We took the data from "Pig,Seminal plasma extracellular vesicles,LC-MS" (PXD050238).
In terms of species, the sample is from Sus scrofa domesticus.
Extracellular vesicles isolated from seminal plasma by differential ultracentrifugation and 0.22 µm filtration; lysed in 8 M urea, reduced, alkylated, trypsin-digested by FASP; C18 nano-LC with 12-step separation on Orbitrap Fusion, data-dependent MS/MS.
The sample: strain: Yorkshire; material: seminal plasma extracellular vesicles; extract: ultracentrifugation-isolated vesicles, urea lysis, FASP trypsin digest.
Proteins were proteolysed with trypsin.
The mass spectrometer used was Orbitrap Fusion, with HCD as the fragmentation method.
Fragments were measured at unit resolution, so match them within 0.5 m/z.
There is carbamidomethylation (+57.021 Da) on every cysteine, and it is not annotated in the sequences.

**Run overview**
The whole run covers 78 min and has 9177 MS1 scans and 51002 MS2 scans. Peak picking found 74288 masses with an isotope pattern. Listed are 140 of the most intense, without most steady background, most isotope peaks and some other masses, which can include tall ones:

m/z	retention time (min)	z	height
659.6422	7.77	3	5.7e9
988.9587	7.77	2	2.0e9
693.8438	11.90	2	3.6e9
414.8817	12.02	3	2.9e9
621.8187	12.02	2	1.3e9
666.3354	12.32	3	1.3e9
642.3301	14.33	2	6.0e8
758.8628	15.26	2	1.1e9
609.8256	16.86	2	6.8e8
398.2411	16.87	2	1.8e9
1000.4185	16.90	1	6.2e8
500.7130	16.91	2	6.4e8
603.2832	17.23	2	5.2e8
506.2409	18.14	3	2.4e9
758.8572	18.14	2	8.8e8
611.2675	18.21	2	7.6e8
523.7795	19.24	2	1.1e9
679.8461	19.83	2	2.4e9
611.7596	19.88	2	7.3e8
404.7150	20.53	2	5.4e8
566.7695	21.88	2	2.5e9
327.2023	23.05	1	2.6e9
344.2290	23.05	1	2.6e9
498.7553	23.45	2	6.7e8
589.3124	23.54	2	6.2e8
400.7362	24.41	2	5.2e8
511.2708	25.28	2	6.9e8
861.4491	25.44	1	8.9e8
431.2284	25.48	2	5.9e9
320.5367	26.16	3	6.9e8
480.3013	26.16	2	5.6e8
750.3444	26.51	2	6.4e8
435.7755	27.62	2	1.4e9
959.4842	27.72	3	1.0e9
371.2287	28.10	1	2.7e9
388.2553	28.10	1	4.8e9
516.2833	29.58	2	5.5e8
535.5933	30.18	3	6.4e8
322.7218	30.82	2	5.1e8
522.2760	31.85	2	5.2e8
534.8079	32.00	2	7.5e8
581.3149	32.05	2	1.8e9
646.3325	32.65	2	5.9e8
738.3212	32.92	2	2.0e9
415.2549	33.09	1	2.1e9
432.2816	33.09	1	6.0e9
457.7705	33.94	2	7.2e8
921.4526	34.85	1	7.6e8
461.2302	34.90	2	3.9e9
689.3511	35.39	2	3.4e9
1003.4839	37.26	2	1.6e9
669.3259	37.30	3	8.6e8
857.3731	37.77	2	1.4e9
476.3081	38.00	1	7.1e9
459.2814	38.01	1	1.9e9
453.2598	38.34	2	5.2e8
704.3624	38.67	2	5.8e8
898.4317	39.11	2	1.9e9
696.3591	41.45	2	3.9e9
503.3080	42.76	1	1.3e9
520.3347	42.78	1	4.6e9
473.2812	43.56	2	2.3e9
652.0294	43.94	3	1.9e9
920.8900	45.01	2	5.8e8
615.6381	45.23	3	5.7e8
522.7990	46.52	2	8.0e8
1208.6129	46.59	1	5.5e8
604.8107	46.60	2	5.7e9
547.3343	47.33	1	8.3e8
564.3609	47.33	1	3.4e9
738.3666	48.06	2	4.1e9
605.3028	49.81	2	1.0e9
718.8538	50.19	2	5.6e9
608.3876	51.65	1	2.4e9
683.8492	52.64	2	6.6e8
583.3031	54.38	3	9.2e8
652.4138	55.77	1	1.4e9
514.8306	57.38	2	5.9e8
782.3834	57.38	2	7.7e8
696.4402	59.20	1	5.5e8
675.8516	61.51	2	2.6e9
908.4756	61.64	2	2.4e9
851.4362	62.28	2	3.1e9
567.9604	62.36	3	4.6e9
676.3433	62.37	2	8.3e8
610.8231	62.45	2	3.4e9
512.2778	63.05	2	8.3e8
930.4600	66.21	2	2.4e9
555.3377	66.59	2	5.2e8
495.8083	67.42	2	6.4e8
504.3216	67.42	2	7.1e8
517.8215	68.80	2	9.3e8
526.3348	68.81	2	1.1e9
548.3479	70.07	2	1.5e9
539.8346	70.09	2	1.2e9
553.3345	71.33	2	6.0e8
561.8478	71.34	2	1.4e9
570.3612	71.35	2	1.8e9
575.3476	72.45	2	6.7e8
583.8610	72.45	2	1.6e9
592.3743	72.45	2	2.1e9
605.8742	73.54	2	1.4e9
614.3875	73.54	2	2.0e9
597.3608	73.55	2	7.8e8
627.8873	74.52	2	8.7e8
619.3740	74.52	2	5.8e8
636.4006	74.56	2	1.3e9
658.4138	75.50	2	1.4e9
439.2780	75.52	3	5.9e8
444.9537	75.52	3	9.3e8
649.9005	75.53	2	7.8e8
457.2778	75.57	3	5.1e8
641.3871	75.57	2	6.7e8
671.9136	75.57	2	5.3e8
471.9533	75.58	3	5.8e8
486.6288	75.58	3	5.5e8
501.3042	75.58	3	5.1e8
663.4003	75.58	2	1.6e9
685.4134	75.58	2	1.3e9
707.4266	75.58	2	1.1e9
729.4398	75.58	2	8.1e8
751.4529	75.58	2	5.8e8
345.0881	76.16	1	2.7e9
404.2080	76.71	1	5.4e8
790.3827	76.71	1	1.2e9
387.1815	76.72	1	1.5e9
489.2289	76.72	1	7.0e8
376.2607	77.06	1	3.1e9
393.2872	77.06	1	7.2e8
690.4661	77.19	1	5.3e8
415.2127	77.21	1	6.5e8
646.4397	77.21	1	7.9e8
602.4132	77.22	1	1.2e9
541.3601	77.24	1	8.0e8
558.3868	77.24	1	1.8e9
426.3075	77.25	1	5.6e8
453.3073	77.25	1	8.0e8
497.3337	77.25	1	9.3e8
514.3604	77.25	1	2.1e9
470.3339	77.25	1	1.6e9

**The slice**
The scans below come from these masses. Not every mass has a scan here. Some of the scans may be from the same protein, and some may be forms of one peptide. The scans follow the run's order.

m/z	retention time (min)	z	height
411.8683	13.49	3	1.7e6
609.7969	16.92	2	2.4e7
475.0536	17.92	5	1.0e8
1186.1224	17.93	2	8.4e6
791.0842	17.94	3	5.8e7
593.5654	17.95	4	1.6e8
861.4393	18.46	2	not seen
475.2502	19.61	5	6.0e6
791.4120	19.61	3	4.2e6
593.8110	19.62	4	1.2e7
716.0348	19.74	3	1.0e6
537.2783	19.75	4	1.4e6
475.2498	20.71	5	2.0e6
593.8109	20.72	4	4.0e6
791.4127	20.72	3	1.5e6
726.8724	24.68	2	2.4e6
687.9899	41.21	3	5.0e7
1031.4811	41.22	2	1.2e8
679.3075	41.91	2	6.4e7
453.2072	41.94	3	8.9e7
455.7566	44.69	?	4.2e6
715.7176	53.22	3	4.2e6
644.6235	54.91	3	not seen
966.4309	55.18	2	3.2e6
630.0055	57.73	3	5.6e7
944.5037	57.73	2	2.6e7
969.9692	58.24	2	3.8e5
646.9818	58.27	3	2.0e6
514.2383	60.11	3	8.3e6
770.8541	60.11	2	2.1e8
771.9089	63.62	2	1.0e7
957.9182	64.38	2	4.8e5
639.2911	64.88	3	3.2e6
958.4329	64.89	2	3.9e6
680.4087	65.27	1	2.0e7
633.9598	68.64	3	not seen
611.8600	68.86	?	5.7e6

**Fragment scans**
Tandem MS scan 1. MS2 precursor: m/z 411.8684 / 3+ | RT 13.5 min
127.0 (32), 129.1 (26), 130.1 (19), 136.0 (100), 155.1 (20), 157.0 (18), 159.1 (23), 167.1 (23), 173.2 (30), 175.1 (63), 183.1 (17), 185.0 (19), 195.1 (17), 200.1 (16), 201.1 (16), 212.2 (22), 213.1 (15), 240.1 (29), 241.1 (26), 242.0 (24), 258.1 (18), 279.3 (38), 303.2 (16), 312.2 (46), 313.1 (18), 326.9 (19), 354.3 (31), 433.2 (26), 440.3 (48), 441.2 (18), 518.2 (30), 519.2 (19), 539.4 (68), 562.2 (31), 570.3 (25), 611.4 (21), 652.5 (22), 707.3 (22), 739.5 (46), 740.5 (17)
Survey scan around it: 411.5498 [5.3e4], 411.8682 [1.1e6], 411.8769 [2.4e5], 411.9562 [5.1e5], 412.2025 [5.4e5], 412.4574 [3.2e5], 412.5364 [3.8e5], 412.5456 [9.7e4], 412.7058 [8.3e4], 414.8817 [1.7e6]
Ranking: unidentified

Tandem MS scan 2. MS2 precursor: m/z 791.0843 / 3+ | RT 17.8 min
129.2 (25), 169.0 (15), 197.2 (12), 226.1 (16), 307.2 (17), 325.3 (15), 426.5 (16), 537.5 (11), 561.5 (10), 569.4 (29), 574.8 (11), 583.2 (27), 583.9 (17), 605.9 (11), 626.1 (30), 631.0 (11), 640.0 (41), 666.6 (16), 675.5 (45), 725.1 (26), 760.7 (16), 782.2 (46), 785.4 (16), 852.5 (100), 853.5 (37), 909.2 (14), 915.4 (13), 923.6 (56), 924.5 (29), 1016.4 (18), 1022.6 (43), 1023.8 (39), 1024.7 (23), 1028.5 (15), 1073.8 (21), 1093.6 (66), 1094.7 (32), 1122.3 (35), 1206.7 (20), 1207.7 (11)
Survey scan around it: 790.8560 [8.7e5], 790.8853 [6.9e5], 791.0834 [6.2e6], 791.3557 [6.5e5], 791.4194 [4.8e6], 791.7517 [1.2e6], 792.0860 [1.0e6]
Ranking:
1. KPVTEAQNCHLAVAPSHAVVSR: firm, 99%
Peak labels: 226.1 (b2), 307.2 (b3-H2O), 325.3 (b3), 583.2 (b10++), 631.0 (b11-H2O++), 640.0 (b11++), 666.6 (b12-H2O++), 675.5 (b12++), 725.1 (b13++), 760.7 (b14++), 785.4 (p-H2O+++), 852.5 (y8), 853.5 (y8 isotope), 909.2 (y17++), 923.6 (y9), 924.5 (y9 isotope), 1022.6 (y10), 1028.5 (b9), 1073.8 (y20++), 1093.6 (y11), 1094.7 (y11 isotope), 1122.3 (y21++), 1206.7 (y12), 1207.7 (y12 isotope)

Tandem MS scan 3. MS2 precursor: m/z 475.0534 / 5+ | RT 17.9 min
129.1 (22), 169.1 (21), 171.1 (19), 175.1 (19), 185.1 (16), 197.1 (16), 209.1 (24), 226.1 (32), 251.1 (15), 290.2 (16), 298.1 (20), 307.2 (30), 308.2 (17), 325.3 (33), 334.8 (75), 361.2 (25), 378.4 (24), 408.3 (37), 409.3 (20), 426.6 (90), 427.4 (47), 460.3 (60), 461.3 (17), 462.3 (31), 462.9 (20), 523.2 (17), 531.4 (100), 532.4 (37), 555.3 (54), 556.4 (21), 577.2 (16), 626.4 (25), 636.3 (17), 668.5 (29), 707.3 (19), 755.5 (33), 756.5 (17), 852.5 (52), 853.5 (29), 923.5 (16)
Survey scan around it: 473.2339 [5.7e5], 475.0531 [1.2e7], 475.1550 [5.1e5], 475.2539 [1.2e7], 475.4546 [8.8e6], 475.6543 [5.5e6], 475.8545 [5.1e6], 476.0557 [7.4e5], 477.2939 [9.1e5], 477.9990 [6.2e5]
The same neutral mass as scan 2, at another charge and at about the same time. The peaks in common include scan 2's b2, b3, y8 and y9.
Ranking:
1. KPVTEAQNCHLAVAPSHAVVSR: firm, 99%
Peak labels: 175.1 (y1), 209.1 (b2-NH3), 226.1 (b2), 307.2 (b3-H2O), 325.3 (b3), 334.8 (y6++), 361.2 (y3), 408.3 (b4-H2O), 460.3 (y4), 461.3 (y4 isotope), 462.3 (y9++), 531.4 (y5), 532.4 (y5 isotope), 555.3 (b5), 556.4 (b5 isotope), 626.4 (b6), 668.5 (y6), 755.5 (y7), 756.5 (y7 isotope), 852.5 (y8), 853.5 (y8 isotope), 923.5 (y9)

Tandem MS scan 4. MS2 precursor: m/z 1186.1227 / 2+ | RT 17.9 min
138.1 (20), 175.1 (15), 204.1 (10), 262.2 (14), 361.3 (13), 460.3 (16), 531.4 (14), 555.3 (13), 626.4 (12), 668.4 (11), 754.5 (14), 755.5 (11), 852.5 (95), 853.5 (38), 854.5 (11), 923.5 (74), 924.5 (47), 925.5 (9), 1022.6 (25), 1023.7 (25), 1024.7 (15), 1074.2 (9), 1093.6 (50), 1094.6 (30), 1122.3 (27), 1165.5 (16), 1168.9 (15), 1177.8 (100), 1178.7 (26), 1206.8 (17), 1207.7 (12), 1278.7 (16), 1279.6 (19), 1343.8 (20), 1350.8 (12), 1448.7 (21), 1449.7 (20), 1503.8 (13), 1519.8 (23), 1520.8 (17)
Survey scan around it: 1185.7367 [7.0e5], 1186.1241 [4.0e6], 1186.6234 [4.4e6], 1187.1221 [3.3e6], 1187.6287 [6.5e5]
Same neutral mass as scan 2, at another charge and at about the same time. The peaks in common include that scan's y8, y9, y10, y11, y12 and y21++.
Ranking:
1. KPVTEAQNCHLAVAPSHAVVSR: firm, 99%
Peak labels: 175.1 (y1), 262.2 (y2), 361.3 (y3), 460.3 (y4), 531.4 (y5), 555.3 (b5), 626.4 (b6), 668.4 (y6), 754.5 (b7), 852.5 (y8), 853.5 (y8 isotope), 923.5 (y9), 924.5 (y9 isotope), 1022.6 (y10), 1093.6 (y11), 1094.6 (y11 isotope), 1122.3 (y21++), 1165.5 (b10), 1206.8 (y12), 1207.7 (y12 isotope), 1278.7 (b11), 1343.8 (y13), 1448.7 (b13), 1449.7 (b13 isotope), 1503.8 (y14), 1519.8 (b14), 1520.8 (b14 isotope)

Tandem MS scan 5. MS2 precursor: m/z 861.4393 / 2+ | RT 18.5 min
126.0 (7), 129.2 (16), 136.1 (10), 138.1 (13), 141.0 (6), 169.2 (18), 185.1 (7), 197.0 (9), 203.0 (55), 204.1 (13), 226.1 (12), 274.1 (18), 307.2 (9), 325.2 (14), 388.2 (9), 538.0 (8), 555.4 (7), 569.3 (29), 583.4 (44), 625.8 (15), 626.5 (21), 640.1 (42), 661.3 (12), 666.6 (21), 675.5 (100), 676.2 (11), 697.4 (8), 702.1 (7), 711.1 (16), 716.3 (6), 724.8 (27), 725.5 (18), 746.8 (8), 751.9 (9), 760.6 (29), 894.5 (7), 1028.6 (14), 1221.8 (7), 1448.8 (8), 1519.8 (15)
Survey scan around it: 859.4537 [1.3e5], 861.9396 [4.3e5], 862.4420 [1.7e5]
Against scan 3, this peptide measures about 649.37 Da lighter. The peaks in common include scan 3's b2, b3, b5 and b6. Shifted by that mass: that scan's y8 to 203.0 (y2 here), y9 to 274.1 (y3 here).
Ranking:
1. KPVTEAQNCHLAVAPS: firm, 99%
Peak labels: 185.1 (y2-H2O), 203.0 (y2), 226.1 (b2), 274.1 (y3), 307.2 (b3-H2O), 325.2 (b3), 555.4 (b5), 583.4 (b10++), 626.5 (b6), 640.1 (b11++ or y12-H2O++), 675.5 (b12++), 760.6 (b14++), 1028.6 (b9), 1448.8 (b13), 1519.8 (b14)

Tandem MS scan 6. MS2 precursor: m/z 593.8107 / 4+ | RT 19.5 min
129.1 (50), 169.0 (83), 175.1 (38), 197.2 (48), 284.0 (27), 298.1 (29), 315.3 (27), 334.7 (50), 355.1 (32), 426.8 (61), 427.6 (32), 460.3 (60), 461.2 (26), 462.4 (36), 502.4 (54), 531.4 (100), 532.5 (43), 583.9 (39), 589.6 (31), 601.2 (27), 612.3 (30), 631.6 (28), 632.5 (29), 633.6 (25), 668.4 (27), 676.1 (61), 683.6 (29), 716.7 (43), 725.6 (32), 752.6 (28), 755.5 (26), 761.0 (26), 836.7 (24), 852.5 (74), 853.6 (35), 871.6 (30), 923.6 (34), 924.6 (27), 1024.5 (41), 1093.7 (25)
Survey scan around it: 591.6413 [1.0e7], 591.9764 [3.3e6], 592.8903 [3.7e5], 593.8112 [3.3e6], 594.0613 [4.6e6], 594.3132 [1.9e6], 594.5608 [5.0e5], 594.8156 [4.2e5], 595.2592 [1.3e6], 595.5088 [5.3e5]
Compared with scan 2, the neutral mass is about 0.98 Da heavier. The peaks in common include that scan's b14++, y8, y9 and y11.
Ranking:
1. KPVTEAQN[+0.9840]CHLAVAPSHAVVSR: fair, 75%
2. KPVTEAQ[+0.9840]NCHLAVAPSHAVVSR: speculative, 15%
The fragments leave the site open.
Peak labels, taking the likeliest candidate: 175.1 (y1), 334.7 (y6++), 426.8 (y8++), 460.3 (y4), 462.4 (y9++), 531.4 (y5), 532.5 (y5 isotope), 583.9 (b10++), 589.6 (p-H2O++++), 631.6 (b11-H2O++), 668.4 (y6), 676.1 (b12++), 683.6 (y19+++), 716.7 (y20+++ or b13-H2O++), 725.6 (b13++), 752.6 (y14++), 755.5 (y7), 761.0 (b14++), 852.5 (y8), 853.6 (y8 isotope), 923.6 (y9), 1024.5 (y19++), 1093.7 (y11)

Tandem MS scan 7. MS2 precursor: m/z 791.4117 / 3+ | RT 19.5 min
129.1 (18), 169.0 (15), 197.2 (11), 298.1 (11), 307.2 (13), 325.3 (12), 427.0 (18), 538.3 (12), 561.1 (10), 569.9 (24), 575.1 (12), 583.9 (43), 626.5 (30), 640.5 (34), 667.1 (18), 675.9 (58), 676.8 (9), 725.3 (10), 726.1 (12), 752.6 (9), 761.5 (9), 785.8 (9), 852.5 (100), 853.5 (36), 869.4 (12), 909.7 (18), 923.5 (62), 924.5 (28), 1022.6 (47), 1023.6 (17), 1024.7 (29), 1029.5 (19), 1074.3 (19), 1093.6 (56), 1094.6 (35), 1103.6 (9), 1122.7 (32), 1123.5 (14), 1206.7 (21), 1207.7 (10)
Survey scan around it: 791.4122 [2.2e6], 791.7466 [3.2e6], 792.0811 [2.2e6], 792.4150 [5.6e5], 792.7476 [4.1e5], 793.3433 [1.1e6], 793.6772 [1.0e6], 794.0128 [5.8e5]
Compared with scan 2, the neutral mass is about 0.98 Da heavier. Recurring here: scan 2's b12++, b13++, y8, y9, y10, y11, y12 and y21++.
Ranking:
1. KPVTEAQN[+0.9840]CHLAVAPSHAVVSR: good, 90%
2. KPVTEAQ[+0.9840]NCHLAVAPSHAVVSR: speculative, 5%
The fragments leave the site open.
Peak labels, taking the likeliest candidate: 307.2 (b3-H2O), 325.3 (b3), 427.0 (y8++), 538.3 (b5-NH3 or y11-H2O++), 583.9 (b10++), 626.5 (b6), 640.5 (b11++), 667.1 (b12-H2O++), 675.9 (b12++), 725.3 (b13++), 752.6 (y14++), 785.8 (p-H2O+++), 852.5 (y8), 853.5 (y8 isotope), 869.4 (b8), 909.7 (y17++), 923.5 (y9), 924.5 (y9 isotope), 1022.6 (y10), 1023.6 (y10 isotope), 1024.7 (y19++), 1029.5 (b9), 1074.3 (y20++), 1093.6 (y11), 1094.6 (y11 isotope), 1122.7 (y21++), 1206.7 (y12), 1207.7 (y12 isotope)

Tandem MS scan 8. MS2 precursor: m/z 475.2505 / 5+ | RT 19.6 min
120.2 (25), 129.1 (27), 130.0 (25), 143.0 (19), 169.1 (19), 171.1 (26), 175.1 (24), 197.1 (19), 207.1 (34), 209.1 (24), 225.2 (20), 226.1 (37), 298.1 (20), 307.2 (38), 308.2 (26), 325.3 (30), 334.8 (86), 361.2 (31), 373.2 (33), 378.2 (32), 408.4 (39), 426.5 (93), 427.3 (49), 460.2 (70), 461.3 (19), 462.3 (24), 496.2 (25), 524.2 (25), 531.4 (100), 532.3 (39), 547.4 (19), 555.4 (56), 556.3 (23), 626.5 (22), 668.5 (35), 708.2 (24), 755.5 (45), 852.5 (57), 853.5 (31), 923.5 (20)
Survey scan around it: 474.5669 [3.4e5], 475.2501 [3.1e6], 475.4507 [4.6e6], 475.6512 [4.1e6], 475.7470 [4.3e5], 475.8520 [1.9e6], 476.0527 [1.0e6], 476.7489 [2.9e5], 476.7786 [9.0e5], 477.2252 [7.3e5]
The same neutral mass as scan 7, at another charge and at about the same time. The peaks in common include that scan's b3, b6, y8 and y9.
Ranking:
1. KPVTEAQN[+0.9840]CHLAVAPSHAVVSR: fair, 80%
2. KPVTEAQ[+0.9840]NCHLAVAPSHAVVSR: speculative, 15%
The fragments leave the site open.
Peak labels, taking the likeliest candidate: 175.1 (y1), 209.1 (b2-NH3), 226.1 (b2), 307.2 (b3-H2O), 325.3 (b3), 334.8 (y6++), 361.2 (y3), 460.2 (y4), 461.3 (y4 isotope), 462.3 (y9++), 531.4 (y5), 532.3 (y5 isotope), 547.4 (y11++), 555.4 (b5), 556.3 (b5 isotope), 626.5 (b6), 668.5 (y6), 755.5 (y7), 852.5 (y8), 853.5 (y8 isotope), 923.5 (y9)

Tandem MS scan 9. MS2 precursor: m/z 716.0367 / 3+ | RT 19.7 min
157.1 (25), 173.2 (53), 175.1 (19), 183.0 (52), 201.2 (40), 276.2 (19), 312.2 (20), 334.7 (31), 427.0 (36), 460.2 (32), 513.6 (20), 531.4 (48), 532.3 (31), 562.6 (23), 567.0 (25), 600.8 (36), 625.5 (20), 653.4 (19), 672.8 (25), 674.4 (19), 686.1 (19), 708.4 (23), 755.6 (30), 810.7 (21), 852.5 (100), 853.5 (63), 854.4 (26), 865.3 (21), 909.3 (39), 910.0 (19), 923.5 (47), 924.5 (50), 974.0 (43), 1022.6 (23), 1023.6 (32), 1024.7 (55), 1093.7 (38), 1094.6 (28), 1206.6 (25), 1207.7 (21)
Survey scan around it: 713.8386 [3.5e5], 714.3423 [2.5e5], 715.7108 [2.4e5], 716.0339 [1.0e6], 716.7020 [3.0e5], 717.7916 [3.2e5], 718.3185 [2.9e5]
Against scan 3, this peptide measures about 225.14 Da lighter. Shared peaks include that scan's y1, y4, y5, y6++, y7, y8 and y9.
Ranking:
1. VTEAQNCHLAVAPSHAVVSR: firm, 99%
Peak labels: 157.1 (y1-H2O), 173.2 (a2), 175.1 (y1), 201.2 (b2), 312.2 (b3-H2O), 334.7 (y6++), 427.0 (y8++), 460.2 (y4), 531.4 (y5), 672.8 (y13++), 755.6 (y7), 852.5 (y8), 853.5 (y8 isotope), 909.3 (y17++), 923.5 (y9), 1022.6 (y10), 1093.7 (y11), 1094.6 (y11 isotope), 1206.6 (y12), 1207.7 (y12 isotope)

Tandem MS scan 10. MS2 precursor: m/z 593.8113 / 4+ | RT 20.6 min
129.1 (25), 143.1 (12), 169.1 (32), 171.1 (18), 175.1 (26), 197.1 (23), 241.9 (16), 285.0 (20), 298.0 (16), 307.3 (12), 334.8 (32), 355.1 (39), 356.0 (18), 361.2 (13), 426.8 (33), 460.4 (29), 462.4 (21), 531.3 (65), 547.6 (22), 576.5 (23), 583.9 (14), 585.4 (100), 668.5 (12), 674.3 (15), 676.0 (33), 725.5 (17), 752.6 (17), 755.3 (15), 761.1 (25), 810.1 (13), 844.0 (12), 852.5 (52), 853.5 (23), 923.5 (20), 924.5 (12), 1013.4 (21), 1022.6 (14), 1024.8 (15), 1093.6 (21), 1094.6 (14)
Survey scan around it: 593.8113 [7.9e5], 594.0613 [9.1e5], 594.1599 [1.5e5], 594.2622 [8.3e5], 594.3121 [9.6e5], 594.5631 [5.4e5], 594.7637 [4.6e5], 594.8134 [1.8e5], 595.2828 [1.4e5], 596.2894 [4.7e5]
The same neutral mass as scan 7, in a different charge state. Shared peaks include that scan's b13++, y8, y8++, y9, y10, y11, y14++ and y19++.
Ranking:
1. KPVTEAQN[+0.9840]CHLAVAPSHAVVSR: good, 95%
Peak labels: 175.1 (y1), 307.3 (b3-H2O), 334.8 (y6++), 361.2 (y3), 426.8 (y8++), 460.4 (y4), 462.4 (y9++), 531.3 (y5), 547.6 (y11++), 583.9 (b10++), 668.5 (y6), 676.0 (b12++), 725.5 (b13++), 752.6 (y14++), 755.3 (y7), 761.1 (b14++), 810.1 (y15++), 844.0 (b16-H2O++), 852.5 (y8), 853.5 (y8 isotope), 923.5 (y9), 924.5 (y9 isotope), 1022.6 (y10), 1024.8 (y19++), 1093.6 (y11), 1094.6 (y11 isotope)

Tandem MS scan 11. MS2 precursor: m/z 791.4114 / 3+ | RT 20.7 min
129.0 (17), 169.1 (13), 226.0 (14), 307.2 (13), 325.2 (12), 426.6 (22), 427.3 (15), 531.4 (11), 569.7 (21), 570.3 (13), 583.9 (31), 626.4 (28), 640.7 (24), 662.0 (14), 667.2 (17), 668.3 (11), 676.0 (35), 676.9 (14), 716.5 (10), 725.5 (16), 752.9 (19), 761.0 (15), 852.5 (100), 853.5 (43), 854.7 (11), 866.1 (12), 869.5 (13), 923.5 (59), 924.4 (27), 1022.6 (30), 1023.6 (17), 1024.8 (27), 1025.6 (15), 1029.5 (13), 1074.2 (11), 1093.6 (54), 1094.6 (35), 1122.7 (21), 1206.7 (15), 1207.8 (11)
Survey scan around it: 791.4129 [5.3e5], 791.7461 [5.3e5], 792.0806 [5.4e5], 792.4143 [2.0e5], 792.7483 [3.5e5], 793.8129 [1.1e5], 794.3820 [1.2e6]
Same precursor as scan 7. Recurring here: scan 7's y8, y9, y10, y11, y12, y19++, y20++ and y21++.
Ranking:
1. KPVTEAQN[+0.9840]CHLAVAPSHAVVSR: good, 90%
2. KPVTEAQ[+0.9840]NCHLAVAPSHAVVSR: speculative, 5%
The fragments leave the site open.
Peak labels, taking the likeliest candidate: 307.2 (b3-H2O), 325.2 (b3), 531.4 (y5), 583.9 (b10++), 626.4 (b6), 640.7 (b11++), 676.0 (b12++), 716.5 (b13-H2O++ or y20+++), 725.5 (b13++), 761.0 (b14++), 852.5 (y8), 853.5 (y8 isotope), 869.5 (b8), 923.5 (y9), 924.4 (y9 isotope), 1022.6 (y10), 1023.6 (y10 isotope), 1024.8 (y19++), 1029.5 (b9), 1074.2 (y20++), 1093.6 (y11), 1094.6 (y11 isotope), 1122.7 (y21++), 1206.7 (y12), 1207.8 (y12 isotope)

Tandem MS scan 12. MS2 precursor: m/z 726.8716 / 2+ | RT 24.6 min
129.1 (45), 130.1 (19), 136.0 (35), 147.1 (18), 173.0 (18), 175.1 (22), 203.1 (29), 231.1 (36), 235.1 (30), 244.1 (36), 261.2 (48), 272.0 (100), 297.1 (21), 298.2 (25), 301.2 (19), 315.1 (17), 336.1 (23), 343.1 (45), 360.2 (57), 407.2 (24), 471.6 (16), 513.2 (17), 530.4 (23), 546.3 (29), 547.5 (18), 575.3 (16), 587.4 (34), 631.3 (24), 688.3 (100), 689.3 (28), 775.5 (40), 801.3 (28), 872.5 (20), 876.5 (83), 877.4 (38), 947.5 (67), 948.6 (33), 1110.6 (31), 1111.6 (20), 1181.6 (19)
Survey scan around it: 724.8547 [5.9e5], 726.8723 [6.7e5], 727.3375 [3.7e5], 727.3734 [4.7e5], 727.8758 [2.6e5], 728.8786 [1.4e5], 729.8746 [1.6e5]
Ranking:
1. GN[+0.9840]VAYATSTGGIVNK: firm, 98%
Peak labels: 129.1 (y1-H2O), 136.0 (Imm-Y), 147.1 (y1), 173.0 (b2), 244.1 (a3), 261.2 (y2), 272.0 (b3), 315.1 (a4), 343.1 (b4), 360.2 (y3), 513.2 (y5-NH3), 530.4 (y5), 587.4 (y6), 688.3 (y7), 689.3 (y7 isotope), 775.5 (y8), 876.5 (y9), 877.4 (y9 isotope), 947.5 (y10), 948.6 (y10 isotope), 1110.6 (y11), 1111.6 (y11 isotope), 1181.6 (y12)

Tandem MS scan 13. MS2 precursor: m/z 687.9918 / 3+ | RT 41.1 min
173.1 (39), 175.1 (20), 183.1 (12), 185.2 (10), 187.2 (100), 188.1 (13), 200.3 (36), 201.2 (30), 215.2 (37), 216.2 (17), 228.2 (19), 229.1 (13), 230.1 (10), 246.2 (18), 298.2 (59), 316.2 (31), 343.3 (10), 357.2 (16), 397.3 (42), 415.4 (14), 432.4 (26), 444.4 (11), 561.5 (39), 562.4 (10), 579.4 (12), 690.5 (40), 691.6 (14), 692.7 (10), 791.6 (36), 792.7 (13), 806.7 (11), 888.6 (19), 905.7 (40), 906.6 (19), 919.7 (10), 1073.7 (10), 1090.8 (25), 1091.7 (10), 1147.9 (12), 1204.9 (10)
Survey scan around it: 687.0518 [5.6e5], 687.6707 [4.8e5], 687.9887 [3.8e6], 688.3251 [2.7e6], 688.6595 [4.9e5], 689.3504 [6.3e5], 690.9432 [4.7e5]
Ranking:
1. DVTVLDNTNGQNTEEWAR: firm, 99%
Peak labels: 175.1 (y1), 187.2 (a2), 215.2 (b2), 228.2 (y2-H2O), 246.2 (y2), 298.2 (b3-H2O), 316.2 (b3), 397.3 (b4-H2O), 415.4 (b4), 432.4 (y3), 561.5 (y4), 562.4 (y4 isotope), 579.4 (b11++), 690.5 (y5), 691.6 (y5 isotope), 791.6 (y6), 792.7 (y6 isotope), 888.6 (y7-NH3), 905.7 (y7), 906.6 (y7 isotope), 1090.8 (y9), 1091.7 (y9 isotope), 1204.9 (y10)

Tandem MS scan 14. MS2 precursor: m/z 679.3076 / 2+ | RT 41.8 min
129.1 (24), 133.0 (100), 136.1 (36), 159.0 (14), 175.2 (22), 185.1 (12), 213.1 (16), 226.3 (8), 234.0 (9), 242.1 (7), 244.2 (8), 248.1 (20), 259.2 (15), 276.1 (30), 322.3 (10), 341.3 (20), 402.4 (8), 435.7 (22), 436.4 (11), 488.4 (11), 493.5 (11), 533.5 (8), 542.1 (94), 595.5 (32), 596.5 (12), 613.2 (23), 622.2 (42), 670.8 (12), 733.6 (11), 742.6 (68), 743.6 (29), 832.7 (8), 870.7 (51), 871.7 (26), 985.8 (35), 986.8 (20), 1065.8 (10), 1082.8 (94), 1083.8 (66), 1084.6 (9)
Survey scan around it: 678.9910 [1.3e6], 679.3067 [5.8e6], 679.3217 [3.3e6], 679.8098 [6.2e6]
Ranking:
1. DCPDKFCLFR: firm, 99%
Peak labels: 175.2 (y1), 248.1 (a2), 276.1 (b2), 322.3 (y2), 435.7 (y3), 488.4 (b4), 493.5 (y7++), 542.1 (y8++), 595.5 (y4), 596.5 (y4 isotope), 613.2 (y9-H2O++), 622.2 (y9++), 742.6 (y5), 743.6 (y5 isotope), 870.7 (y6), 871.7 (y6 isotope), 985.8 (y7), 986.8 (y7 isotope), 1065.8 (y8-NH3), 1082.8 (y8), 1083.8 (y8 isotope)

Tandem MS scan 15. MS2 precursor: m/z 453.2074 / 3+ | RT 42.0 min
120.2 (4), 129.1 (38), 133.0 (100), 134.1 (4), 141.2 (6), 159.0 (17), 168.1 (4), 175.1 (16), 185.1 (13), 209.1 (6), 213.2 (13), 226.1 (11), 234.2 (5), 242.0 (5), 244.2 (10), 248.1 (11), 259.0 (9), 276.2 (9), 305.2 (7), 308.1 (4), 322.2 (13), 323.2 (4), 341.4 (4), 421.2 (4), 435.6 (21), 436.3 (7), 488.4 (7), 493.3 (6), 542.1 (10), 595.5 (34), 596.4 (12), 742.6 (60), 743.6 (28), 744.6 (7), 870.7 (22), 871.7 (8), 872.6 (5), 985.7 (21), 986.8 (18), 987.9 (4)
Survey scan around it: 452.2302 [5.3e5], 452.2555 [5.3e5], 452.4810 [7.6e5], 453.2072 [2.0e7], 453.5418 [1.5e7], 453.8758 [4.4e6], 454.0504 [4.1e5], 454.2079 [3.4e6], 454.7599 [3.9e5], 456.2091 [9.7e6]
The same neutral mass as scan 14, in a different charge state and at about the same time. The peaks in common include scan 14's y1, y2, y3, y4, y5, y6, y7 and y8++.
Ranking:
1. DCPDKFCLFR: firm, 99%
Peak labels: 120.2 (Imm-F), 175.1 (y1), 248.1 (a2), 276.2 (b2), 322.2 (y2), 435.6 (y3), 488.4 (b4), 542.1 (y8++), 595.5 (y4), 596.4 (y4 isotope), 742.6 (y5), 743.6 (y5 isotope), 870.7 (y6), 871.7 (y6 isotope), 985.7 (y7)

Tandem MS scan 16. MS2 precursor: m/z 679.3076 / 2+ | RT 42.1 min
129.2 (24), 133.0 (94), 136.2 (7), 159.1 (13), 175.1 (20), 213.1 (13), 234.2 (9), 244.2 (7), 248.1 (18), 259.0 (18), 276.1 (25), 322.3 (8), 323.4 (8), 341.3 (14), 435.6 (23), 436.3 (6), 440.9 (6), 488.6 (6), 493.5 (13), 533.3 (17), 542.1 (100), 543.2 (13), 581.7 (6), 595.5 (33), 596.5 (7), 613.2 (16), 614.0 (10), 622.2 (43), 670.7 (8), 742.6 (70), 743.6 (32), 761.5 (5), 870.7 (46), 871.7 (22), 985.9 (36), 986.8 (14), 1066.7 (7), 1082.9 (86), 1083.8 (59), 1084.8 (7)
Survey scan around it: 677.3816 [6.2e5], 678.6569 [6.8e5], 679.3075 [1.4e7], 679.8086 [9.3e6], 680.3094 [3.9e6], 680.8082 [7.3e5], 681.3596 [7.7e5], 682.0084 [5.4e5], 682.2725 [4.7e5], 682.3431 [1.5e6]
The same precursor as scan 14 and at about the same time. The peaks in common include that scan's y4, y5, y6, y7, y7++, y8, y8++ and y9++.
Ranking:
1. DCPDKFCLFR: firm, 99%
Peak labels: 175.1 (y1), 248.1 (a2), 276.1 (b2), 322.3 (y2), 435.6 (y3), 488.6 (b4), 493.5 (y7++), 542.1 (y8++), 595.5 (y4), 596.5 (y4 isotope), 613.2 (y9-H2O++), 622.2 (y9++), 670.7 (p-H2O++), 742.6 (y5), 743.6 (y5 isotope), 870.7 (y6), 871.7 (y6 isotope), 985.9 (y7), 986.8 (y7 isotope), 1082.9 (y8), 1083.8 (y8 isotope)

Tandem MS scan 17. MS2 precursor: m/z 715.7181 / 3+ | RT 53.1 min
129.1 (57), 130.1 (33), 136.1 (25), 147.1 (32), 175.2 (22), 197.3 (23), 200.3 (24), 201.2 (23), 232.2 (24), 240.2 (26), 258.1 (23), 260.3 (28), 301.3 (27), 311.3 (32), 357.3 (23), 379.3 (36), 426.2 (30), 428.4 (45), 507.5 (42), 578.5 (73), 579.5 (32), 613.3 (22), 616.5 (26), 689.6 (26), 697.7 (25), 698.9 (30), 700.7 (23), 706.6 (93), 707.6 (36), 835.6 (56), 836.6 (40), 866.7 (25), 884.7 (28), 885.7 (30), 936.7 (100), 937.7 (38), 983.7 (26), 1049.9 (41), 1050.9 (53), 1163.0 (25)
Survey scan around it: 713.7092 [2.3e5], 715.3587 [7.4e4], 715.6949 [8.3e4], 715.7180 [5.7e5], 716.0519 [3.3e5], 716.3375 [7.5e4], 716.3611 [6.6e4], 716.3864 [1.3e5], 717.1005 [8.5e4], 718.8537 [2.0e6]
Ranking:
1. EKAAQVEQVLLTEQAQFGR: firm, 99%
Peak labels: 175.2 (y1), 232.2 (y2), 240.2 (b2-H2O), 258.1 (b2), 301.3 (a3), 379.3 (y3), 507.5 (y4), 578.5 (y5), 579.5 (y5 isotope), 689.6 (y6-NH3), 706.6 (y6), 707.6 (y6 isotope), 835.6 (y7), 866.7 (b8-H2O), 884.7 (b8), 936.7 (y8), 937.7 (y8 isotope), 983.7 (b9), 1049.9 (y9), 1163.0 (y10)

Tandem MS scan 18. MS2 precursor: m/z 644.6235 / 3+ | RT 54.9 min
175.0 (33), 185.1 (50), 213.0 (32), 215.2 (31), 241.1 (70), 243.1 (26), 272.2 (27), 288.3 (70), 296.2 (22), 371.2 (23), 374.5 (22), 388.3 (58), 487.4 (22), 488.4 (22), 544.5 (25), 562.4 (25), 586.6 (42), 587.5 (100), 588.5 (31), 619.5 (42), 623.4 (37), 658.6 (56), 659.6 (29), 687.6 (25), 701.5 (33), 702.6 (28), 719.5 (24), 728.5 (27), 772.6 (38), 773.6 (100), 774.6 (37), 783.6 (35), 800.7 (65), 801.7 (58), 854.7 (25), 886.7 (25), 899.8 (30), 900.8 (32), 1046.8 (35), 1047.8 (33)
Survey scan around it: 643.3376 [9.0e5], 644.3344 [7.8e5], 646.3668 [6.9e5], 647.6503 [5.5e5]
Ranking:
1. QCSVSPLLEACAFM[+15.9949]M[+15.9949]R: good, 90%
Peak labels: 175.0 (y1), 272.2 (b2-NH3), 544.5 (b5-H2O), 562.4 (b5), 623.4 (b11++), 687.6 (y5), 772.6 (b7)

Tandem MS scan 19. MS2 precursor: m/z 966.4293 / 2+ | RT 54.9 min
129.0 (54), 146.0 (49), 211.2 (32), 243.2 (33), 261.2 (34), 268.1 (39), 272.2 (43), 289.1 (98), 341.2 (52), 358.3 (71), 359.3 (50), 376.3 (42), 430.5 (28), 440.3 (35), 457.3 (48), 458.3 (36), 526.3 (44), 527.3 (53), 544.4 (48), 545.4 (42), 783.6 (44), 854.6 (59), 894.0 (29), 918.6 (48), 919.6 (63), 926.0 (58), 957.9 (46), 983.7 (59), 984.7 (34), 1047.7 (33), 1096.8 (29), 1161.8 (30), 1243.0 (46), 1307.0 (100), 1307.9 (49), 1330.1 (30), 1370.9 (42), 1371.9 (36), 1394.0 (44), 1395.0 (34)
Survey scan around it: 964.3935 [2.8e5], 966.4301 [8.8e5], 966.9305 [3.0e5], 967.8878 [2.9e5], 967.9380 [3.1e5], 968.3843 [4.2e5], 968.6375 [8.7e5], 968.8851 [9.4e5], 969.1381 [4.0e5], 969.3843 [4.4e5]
Ranking:
1. QCSVSPLLEACAFM[+15.9949]M[+15.9949]R: good, 90%
Peak labels: 261.2 (a2), 272.2 (b2-NH3), 289.1 (b2), 358.3 (b3-H2O), 376.3 (b3), 457.3 (b4-H2O), 544.4 (b5-H2O), 918.6 (y7), 1047.7 (y8), 1370.9 (y11), 1371.9 (y11 isotope)

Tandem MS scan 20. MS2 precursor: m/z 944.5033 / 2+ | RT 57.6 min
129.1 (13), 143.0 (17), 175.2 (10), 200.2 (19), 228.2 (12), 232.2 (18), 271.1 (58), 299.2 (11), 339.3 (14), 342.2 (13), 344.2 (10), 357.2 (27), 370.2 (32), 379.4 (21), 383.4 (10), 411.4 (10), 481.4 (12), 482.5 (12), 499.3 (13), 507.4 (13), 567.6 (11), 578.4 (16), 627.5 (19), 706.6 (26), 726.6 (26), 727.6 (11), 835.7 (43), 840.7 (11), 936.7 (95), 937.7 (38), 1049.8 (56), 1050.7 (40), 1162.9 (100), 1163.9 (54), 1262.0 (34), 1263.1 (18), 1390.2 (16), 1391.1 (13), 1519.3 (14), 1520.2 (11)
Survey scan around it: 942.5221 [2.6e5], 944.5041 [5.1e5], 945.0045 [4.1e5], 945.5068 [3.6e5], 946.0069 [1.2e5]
Against scan 17, the neutral mass is about 257.14 Da lighter. The peaks in common include scan 17's y3, y4, y5, y6, y7, y8, y9 and y10. Shifted by that mass: that scan's b8 to 627.5 (b6 here), b9 to 726.6 (b7 here).
Ranking:
1. AAQVEQVLLTEQAQFGR: firm, 99%
Peak labels: 175.2 (y1), 232.2 (y2), 271.1 (b3), 370.2 (b4), 379.4 (y3), 481.4 (b5-H2O), 499.3 (b5), 507.4 (y4), 578.4 (y5), 627.5 (b6), 706.6 (y6), 726.6 (b7), 727.6 (b7 isotope), 835.7 (y7), 936.7 (y8), 937.7 (y8 isotope), 1049.8 (y9), 1050.7 (y9 isotope), 1162.9 (y10), 1163.9 (y10 isotope), 1262.0 (y11), 1263.1 (y11 isotope), 1390.2 (y12), 1391.1 (y12 isotope), 1519.3 (y13), 1520.2 (y13 isotope)

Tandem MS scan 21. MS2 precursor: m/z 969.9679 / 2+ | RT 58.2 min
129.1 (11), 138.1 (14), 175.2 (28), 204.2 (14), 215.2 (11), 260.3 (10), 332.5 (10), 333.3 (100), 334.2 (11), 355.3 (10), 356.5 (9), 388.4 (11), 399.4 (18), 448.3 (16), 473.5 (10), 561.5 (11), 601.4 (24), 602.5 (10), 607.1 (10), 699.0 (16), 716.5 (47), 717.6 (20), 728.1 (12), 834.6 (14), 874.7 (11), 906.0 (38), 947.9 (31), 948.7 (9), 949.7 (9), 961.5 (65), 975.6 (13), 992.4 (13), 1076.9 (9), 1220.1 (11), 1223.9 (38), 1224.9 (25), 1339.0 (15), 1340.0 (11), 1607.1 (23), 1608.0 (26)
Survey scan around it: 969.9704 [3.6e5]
Ranking:
1. ELRSDDFELLCLDGTR: firm, 99%
Peak labels: 175.2 (y1), 215.2 (a2), 333.3 (y3), 399.4 (b3), 448.3 (y4), 561.5 (y5), 601.4 (b5), 602.5 (b5 isotope), 716.5 (b6), 717.6 (b6 isotope), 834.6 (y7), 947.9 (y8), 948.7 (y8 isotope), 961.5 (p-H2O++), 975.6 (b8-NH3), 992.4 (b8), 1076.9 (y9), 1223.9 (y10), 1224.9 (y10 isotope), 1339.0 (y11), 1340.0 (y11 isotope), 1607.1 (b13), 1608.0 (b13 isotope)

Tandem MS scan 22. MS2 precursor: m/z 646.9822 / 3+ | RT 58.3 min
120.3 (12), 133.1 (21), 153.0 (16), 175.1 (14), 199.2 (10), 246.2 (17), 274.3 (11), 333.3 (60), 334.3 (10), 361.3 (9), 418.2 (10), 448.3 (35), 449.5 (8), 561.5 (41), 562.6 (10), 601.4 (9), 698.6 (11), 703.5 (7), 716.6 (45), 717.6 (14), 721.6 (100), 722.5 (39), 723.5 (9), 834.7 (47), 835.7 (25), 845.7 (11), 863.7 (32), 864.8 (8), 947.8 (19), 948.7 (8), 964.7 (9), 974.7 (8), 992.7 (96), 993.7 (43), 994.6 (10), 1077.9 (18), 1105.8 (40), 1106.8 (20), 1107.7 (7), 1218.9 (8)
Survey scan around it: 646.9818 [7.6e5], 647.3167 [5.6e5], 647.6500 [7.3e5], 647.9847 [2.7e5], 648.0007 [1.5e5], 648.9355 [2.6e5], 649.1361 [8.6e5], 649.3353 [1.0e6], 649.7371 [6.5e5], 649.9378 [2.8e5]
The same neutral mass as scan 21, at another charge and at about the same time. The peaks in common include scan 21's b6, b8, y3, y4, y5, y7 and y8.
Ranking:
1. ELRSDDFELLCLDGTR: firm, 99%
Peak labels: 120.3 (Imm-F), 333.3 (y3), 361.3 (y6++), 448.3 (y4), 449.5 (y4 isotope), 561.5 (y5), 562.6 (y5 isotope), 698.6 (b6-H2O), 703.5 (y6-H2O), 716.6 (b6), 717.6 (b6 isotope), 721.6 (y6), 722.5 (y6 isotope), 834.7 (y7), 845.7 (b7-H2O), 863.7 (b7), 864.8 (b7 isotope), 947.8 (y8), 948.7 (y8 isotope), 964.7 (a8), 974.7 (b8-H2O), 992.7 (b8), 993.7 (b8 isotope), 1105.8 (b9), 1106.8 (b9 isotope), 1218.9 (b10)

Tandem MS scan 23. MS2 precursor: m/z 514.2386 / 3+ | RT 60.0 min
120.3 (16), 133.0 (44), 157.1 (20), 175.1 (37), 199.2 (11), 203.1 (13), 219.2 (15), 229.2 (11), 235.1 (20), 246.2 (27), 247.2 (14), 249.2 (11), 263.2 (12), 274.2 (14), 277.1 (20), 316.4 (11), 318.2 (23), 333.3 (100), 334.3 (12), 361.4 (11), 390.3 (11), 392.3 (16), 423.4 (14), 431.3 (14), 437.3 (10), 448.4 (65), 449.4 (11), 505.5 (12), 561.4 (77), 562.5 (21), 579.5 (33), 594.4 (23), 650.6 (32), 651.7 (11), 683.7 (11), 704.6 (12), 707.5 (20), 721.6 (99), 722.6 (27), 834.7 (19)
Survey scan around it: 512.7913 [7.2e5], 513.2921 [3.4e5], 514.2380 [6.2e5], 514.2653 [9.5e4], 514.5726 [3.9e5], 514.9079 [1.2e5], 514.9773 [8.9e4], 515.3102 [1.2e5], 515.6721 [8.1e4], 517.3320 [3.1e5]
Compared with scan 21, this peptide measures about 398.23 Da lighter. The peaks in common include scan 21's y3, y4, y5 and y7. Shifted by that mass: scan 21's b5 to 203.1 (b2 here), b6 to 318.2 (b3 here), b8 to 594.4 (b5 here).
Ranking:
1. SDDFELLCLDGTR: firm, 99%
Peak labels: 120.3 (Imm-F), 175.1 (y1 or a2), 203.1 (b2), 318.2 (b3), 333.3 (y3), 361.4 (y6++), 431.3 (y4-NH3), 437.3 (a4), 448.4 (y4), 449.4 (y4 isotope), 561.4 (y5), 562.5 (y5 isotope), 594.4 (b5), 707.5 (b6), 721.6 (y6), 722.6 (y6 isotope), 834.7 (y7)

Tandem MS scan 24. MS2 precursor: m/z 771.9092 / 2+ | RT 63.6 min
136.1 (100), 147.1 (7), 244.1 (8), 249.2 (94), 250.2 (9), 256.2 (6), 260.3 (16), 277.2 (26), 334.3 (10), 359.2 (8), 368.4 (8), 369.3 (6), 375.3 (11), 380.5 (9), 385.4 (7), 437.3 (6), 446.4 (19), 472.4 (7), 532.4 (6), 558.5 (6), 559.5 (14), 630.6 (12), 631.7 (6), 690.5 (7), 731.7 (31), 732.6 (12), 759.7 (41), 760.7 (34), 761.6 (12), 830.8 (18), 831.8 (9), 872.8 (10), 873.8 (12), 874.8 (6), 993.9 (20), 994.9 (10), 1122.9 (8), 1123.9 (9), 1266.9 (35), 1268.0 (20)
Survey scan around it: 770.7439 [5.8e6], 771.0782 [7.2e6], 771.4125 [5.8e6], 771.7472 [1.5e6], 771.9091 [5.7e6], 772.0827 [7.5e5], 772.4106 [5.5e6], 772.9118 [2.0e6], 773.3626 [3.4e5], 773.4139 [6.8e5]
Ranking:
1. YLGSEYVTAIAN[+0.9840]LK: firm, 98%
Peak labels: 147.1 (y1), 249.2 (a2), 260.3 (y2), 277.2 (b2), 334.3 (b3), 375.3 (y3), 446.4 (y4), 532.4 (b5-H2O), 559.5 (y5), 630.6 (y6), 631.7 (y6 isotope), 690.5 (y13++), 731.7 (y7), 732.6 (y7 isotope), 830.8 (y8), 831.8 (y8 isotope), 993.9 (y9), 994.9 (y9 isotope), 1122.9 (y10), 1266.9 (y12), 1268.0 (y12 isotope)

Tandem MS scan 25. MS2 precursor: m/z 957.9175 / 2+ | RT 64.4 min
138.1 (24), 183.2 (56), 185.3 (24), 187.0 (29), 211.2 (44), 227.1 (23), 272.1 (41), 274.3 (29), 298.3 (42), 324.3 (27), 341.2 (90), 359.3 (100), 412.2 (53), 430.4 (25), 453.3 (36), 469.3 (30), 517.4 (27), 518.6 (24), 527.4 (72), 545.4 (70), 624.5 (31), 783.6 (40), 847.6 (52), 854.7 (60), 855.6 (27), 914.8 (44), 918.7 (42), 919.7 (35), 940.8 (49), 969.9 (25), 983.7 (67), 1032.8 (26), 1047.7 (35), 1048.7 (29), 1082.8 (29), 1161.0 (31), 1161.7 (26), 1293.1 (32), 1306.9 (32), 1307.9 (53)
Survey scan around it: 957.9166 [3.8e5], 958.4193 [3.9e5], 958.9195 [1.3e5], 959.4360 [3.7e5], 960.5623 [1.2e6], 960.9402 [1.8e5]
Compared with scan 19, this peptide measures about 17.02 Da lighter. Recurring here: scan 19's y7 and y8. Shifted by that mass: scan 19's b2 to 272.1, b3 to 359.3.
Ranking:
1. [-17.0265]-QCSVSPLLEACAFM[+15.9949]M[+15.9949]R: firm, 99%
Peak labels: 272.1 (b2), 341.2 (b3-H2O), 359.3 (b3), 430.4 (a4), 469.3 (y3), 517.4 (a5), 527.4 (b5-H2O), 545.4 (b5), 624.5 (b6-H2O), 847.6 (y6), 918.7 (y7), 1047.7 (y8), 1048.7 (y8 isotope), 1161.0 (y9)

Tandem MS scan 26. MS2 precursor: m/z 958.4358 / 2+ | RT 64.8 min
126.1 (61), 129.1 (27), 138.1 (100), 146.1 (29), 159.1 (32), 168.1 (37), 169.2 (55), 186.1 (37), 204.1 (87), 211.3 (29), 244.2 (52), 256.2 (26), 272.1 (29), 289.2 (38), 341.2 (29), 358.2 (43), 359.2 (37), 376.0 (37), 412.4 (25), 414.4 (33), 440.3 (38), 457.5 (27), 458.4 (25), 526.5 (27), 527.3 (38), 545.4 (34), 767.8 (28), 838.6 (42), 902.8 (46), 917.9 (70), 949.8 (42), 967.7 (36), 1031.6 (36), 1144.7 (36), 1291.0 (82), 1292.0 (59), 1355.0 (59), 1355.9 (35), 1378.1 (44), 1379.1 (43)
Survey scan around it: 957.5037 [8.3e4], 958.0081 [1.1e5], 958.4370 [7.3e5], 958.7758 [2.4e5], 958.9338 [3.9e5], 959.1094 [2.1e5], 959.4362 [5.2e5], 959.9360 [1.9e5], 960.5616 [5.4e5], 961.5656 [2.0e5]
Compared with scan 19, this peptide measures about 15.99 Da lighter. The peaks in common include that scan's b2. Moved by the same mass: scan 19's y7 to 902.8, y8 to 1031.6, y11 to 1355.0.
Ranking:
1. QCSVSPLLEACAFM[+15.9949]MR: tentative, 55%
2. QCSVSPLLEACAFMM[+15.9949]R: speculative, 35%
The fragments leave the site open.
Peak labels, taking the likeliest candidate: 272.1 (b2-NH3), 289.2 (b2), 358.2 (b3-H2O), 457.5 (b4-H2O), 545.4 (b5-NH3), 902.8 (y7), 949.8 (p-H2O++), 1031.6 (y8), 1144.7 (y9), 1355.0 (y11), 1355.9 (y11 isotope)

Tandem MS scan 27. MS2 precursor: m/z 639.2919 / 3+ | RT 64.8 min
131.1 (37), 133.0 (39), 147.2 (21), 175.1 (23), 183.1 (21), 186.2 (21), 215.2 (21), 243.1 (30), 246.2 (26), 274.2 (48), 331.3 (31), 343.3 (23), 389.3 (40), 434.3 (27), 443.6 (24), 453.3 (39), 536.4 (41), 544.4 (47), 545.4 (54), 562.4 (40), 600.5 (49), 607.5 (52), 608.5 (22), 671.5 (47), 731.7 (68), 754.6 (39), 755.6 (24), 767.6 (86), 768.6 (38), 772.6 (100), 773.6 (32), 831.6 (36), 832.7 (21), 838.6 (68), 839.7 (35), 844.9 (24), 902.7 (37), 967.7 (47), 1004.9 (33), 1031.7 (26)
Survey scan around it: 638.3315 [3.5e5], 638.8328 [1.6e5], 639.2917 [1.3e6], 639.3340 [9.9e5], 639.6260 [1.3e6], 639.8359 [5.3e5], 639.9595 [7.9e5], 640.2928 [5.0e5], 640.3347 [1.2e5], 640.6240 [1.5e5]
Against scan 18, the neutral mass is about 15.99 Da lighter. The peaks in common include scan 18's b5 and b7. Shifted by that mass: scan 18's y5 to 671.5.
Ranking:
1. QCSVSPLLEACAFMM[+15.9949]R: tentative, 50%
2. QCSVSPLLEACAFM[+15.9949]MR: tentative, 45%
The fragments leave the site open.
Peak labels, taking the likeliest candidate: 434.3 (b8-H2O++), 443.6 (b8++), 453.3 (y3), 544.4 (b5-H2O), 545.4 (b5-NH3), 562.4 (b5), 600.5 (y4), 671.5 (y5), 754.6 (b7-H2O), 755.6 (b7-H2O isotope), 772.6 (b7), 773.6 (b7 isotope), 831.6 (y6), 832.7 (y6 isotope), 902.7 (y7), 1031.7 (y8)

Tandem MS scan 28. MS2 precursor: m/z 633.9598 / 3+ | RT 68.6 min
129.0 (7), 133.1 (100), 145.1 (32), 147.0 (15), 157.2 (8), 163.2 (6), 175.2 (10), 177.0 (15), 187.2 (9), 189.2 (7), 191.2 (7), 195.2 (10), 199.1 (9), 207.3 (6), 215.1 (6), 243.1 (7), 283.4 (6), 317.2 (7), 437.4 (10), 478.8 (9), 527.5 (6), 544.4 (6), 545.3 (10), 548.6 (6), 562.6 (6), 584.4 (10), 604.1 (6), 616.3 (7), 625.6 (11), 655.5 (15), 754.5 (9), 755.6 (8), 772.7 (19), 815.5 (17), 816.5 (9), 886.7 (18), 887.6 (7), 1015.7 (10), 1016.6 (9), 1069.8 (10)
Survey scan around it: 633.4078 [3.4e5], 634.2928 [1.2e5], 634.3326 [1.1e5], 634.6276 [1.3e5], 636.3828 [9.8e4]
Against scan 18, this peptide measures about 31.99 Da lighter. Recurring here: scan 18's b5, b7 and y1. Moved by the same mass: that scan's y5 to 655.5.
Ranking:
1. QCSVSPLLEACAFMMR: firm, 99%
Peak labels: 145.1 (b2++), 157.2 (y1-H2O), 175.2 (y1), 437.4 (y3), 544.4 (b5-H2O), 545.3 (b5-NH3), 562.6 (b5), 584.4 (y4), 655.5 (y5), 772.7 (b7), 815.5 (y6), 816.5 (y6 isotope), 886.7 (y15++ or y7), 1015.7 (y8)

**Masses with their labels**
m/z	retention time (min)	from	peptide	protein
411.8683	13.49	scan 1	unassigned	-
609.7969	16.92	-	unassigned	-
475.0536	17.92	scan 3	KPVTEAQNCHLAVAPSHAVVSR	LTF
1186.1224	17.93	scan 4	KPVTEAQNCHLAVAPSHAVVSR	LTF
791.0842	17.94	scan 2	KPVTEAQNCHLAVAPSHAVVSR	LTF
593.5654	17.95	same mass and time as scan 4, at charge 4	KPVTEAQNCHLAVAPSHAVVSR	LTF
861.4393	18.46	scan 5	KPVTEAQNCHLAVAPS	LTF
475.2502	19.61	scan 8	KPVTEAQN[+0.9840]CHLAVAPSHAVVSR (site uncertain)	LTF
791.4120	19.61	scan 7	KPVTEAQN[+0.9840]CHLAVAPSHAVVSR (site uncertain)	LTF
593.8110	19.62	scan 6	KPVTEAQN[+0.9840]CHLAVAPSHAVVSR (site uncertain)	LTF
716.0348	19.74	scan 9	VTEAQNCHLAVAPSHAVVSR	LTF
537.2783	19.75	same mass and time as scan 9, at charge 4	VTEAQNCHLAVAPSHAVVSR	LTF
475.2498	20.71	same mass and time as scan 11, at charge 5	KPVTEAQN[+0.9840]CHLAVAPSHAVVSR (site uncertain)	LTF
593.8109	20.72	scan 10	KPVTEAQN[+0.9840]CHLAVAPSHAVVSR	LTF
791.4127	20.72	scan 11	KPVTEAQN[+0.9840]CHLAVAPSHAVVSR (site uncertain)	LTF
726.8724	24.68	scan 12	GN[+0.9840]VAYATSTGGIVNK	ASRGL1
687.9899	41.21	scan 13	DVTVLDNTNGQNTEEWAR	LTF
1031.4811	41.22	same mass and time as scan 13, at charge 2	DVTVLDNTNGQNTEEWAR	LTF
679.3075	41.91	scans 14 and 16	DCPDKFCLFR	LTF
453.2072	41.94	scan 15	DCPDKFCLFR	LTF
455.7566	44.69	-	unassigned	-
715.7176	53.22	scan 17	EKAAQVEQVLLTEQAQFGR	LTF
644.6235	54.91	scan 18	QCSVSPLLEACAFM[+15.9949]M[+15.9949]R	LTF
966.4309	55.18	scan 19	QCSVSPLLEACAFM[+15.9949]M[+15.9949]R	LTF
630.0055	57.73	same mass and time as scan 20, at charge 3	AAQVEQVLLTEQAQFGR	LTF
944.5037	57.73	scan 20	AAQVEQVLLTEQAQFGR	LTF
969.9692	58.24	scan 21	ELRSDDFELLCLDGTR	LTF
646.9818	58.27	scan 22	ELRSDDFELLCLDGTR	LTF
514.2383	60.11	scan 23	SDDFELLCLDGTR	LTF
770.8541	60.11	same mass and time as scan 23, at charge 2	SDDFELLCLDGTR	LTF
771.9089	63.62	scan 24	YLGSEYVTAIAN[+0.9840]LK	LTF
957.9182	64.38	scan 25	[-17.0265]-QCSVSPLLEACAFM[+15.9949]M[+15.9949]R	LTF
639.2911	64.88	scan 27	QCSVSPLLEACAFMM[+15.9949]R (site uncertain)	LTF
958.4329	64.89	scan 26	QCSVSPLLEACAFM[+15.9949]MR (site uncertain)	LTF
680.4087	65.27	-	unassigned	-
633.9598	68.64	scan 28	QCSVSPLLEACAFMMR	LTF
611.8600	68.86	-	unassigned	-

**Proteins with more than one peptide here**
- Scans 2, 3, 4, 5, 6, 7, 8, 9, 10, 11, 13, 14, 15, 16, 17, 18, 19, 20, 21, 22, 23, 24, 25, 26, 27 and 28: 11 peptides of Lactotransferrin (LTF, P14632). These scans cover residues 560-615, 617-635, 639-648 and 675-704 of its 704 residues.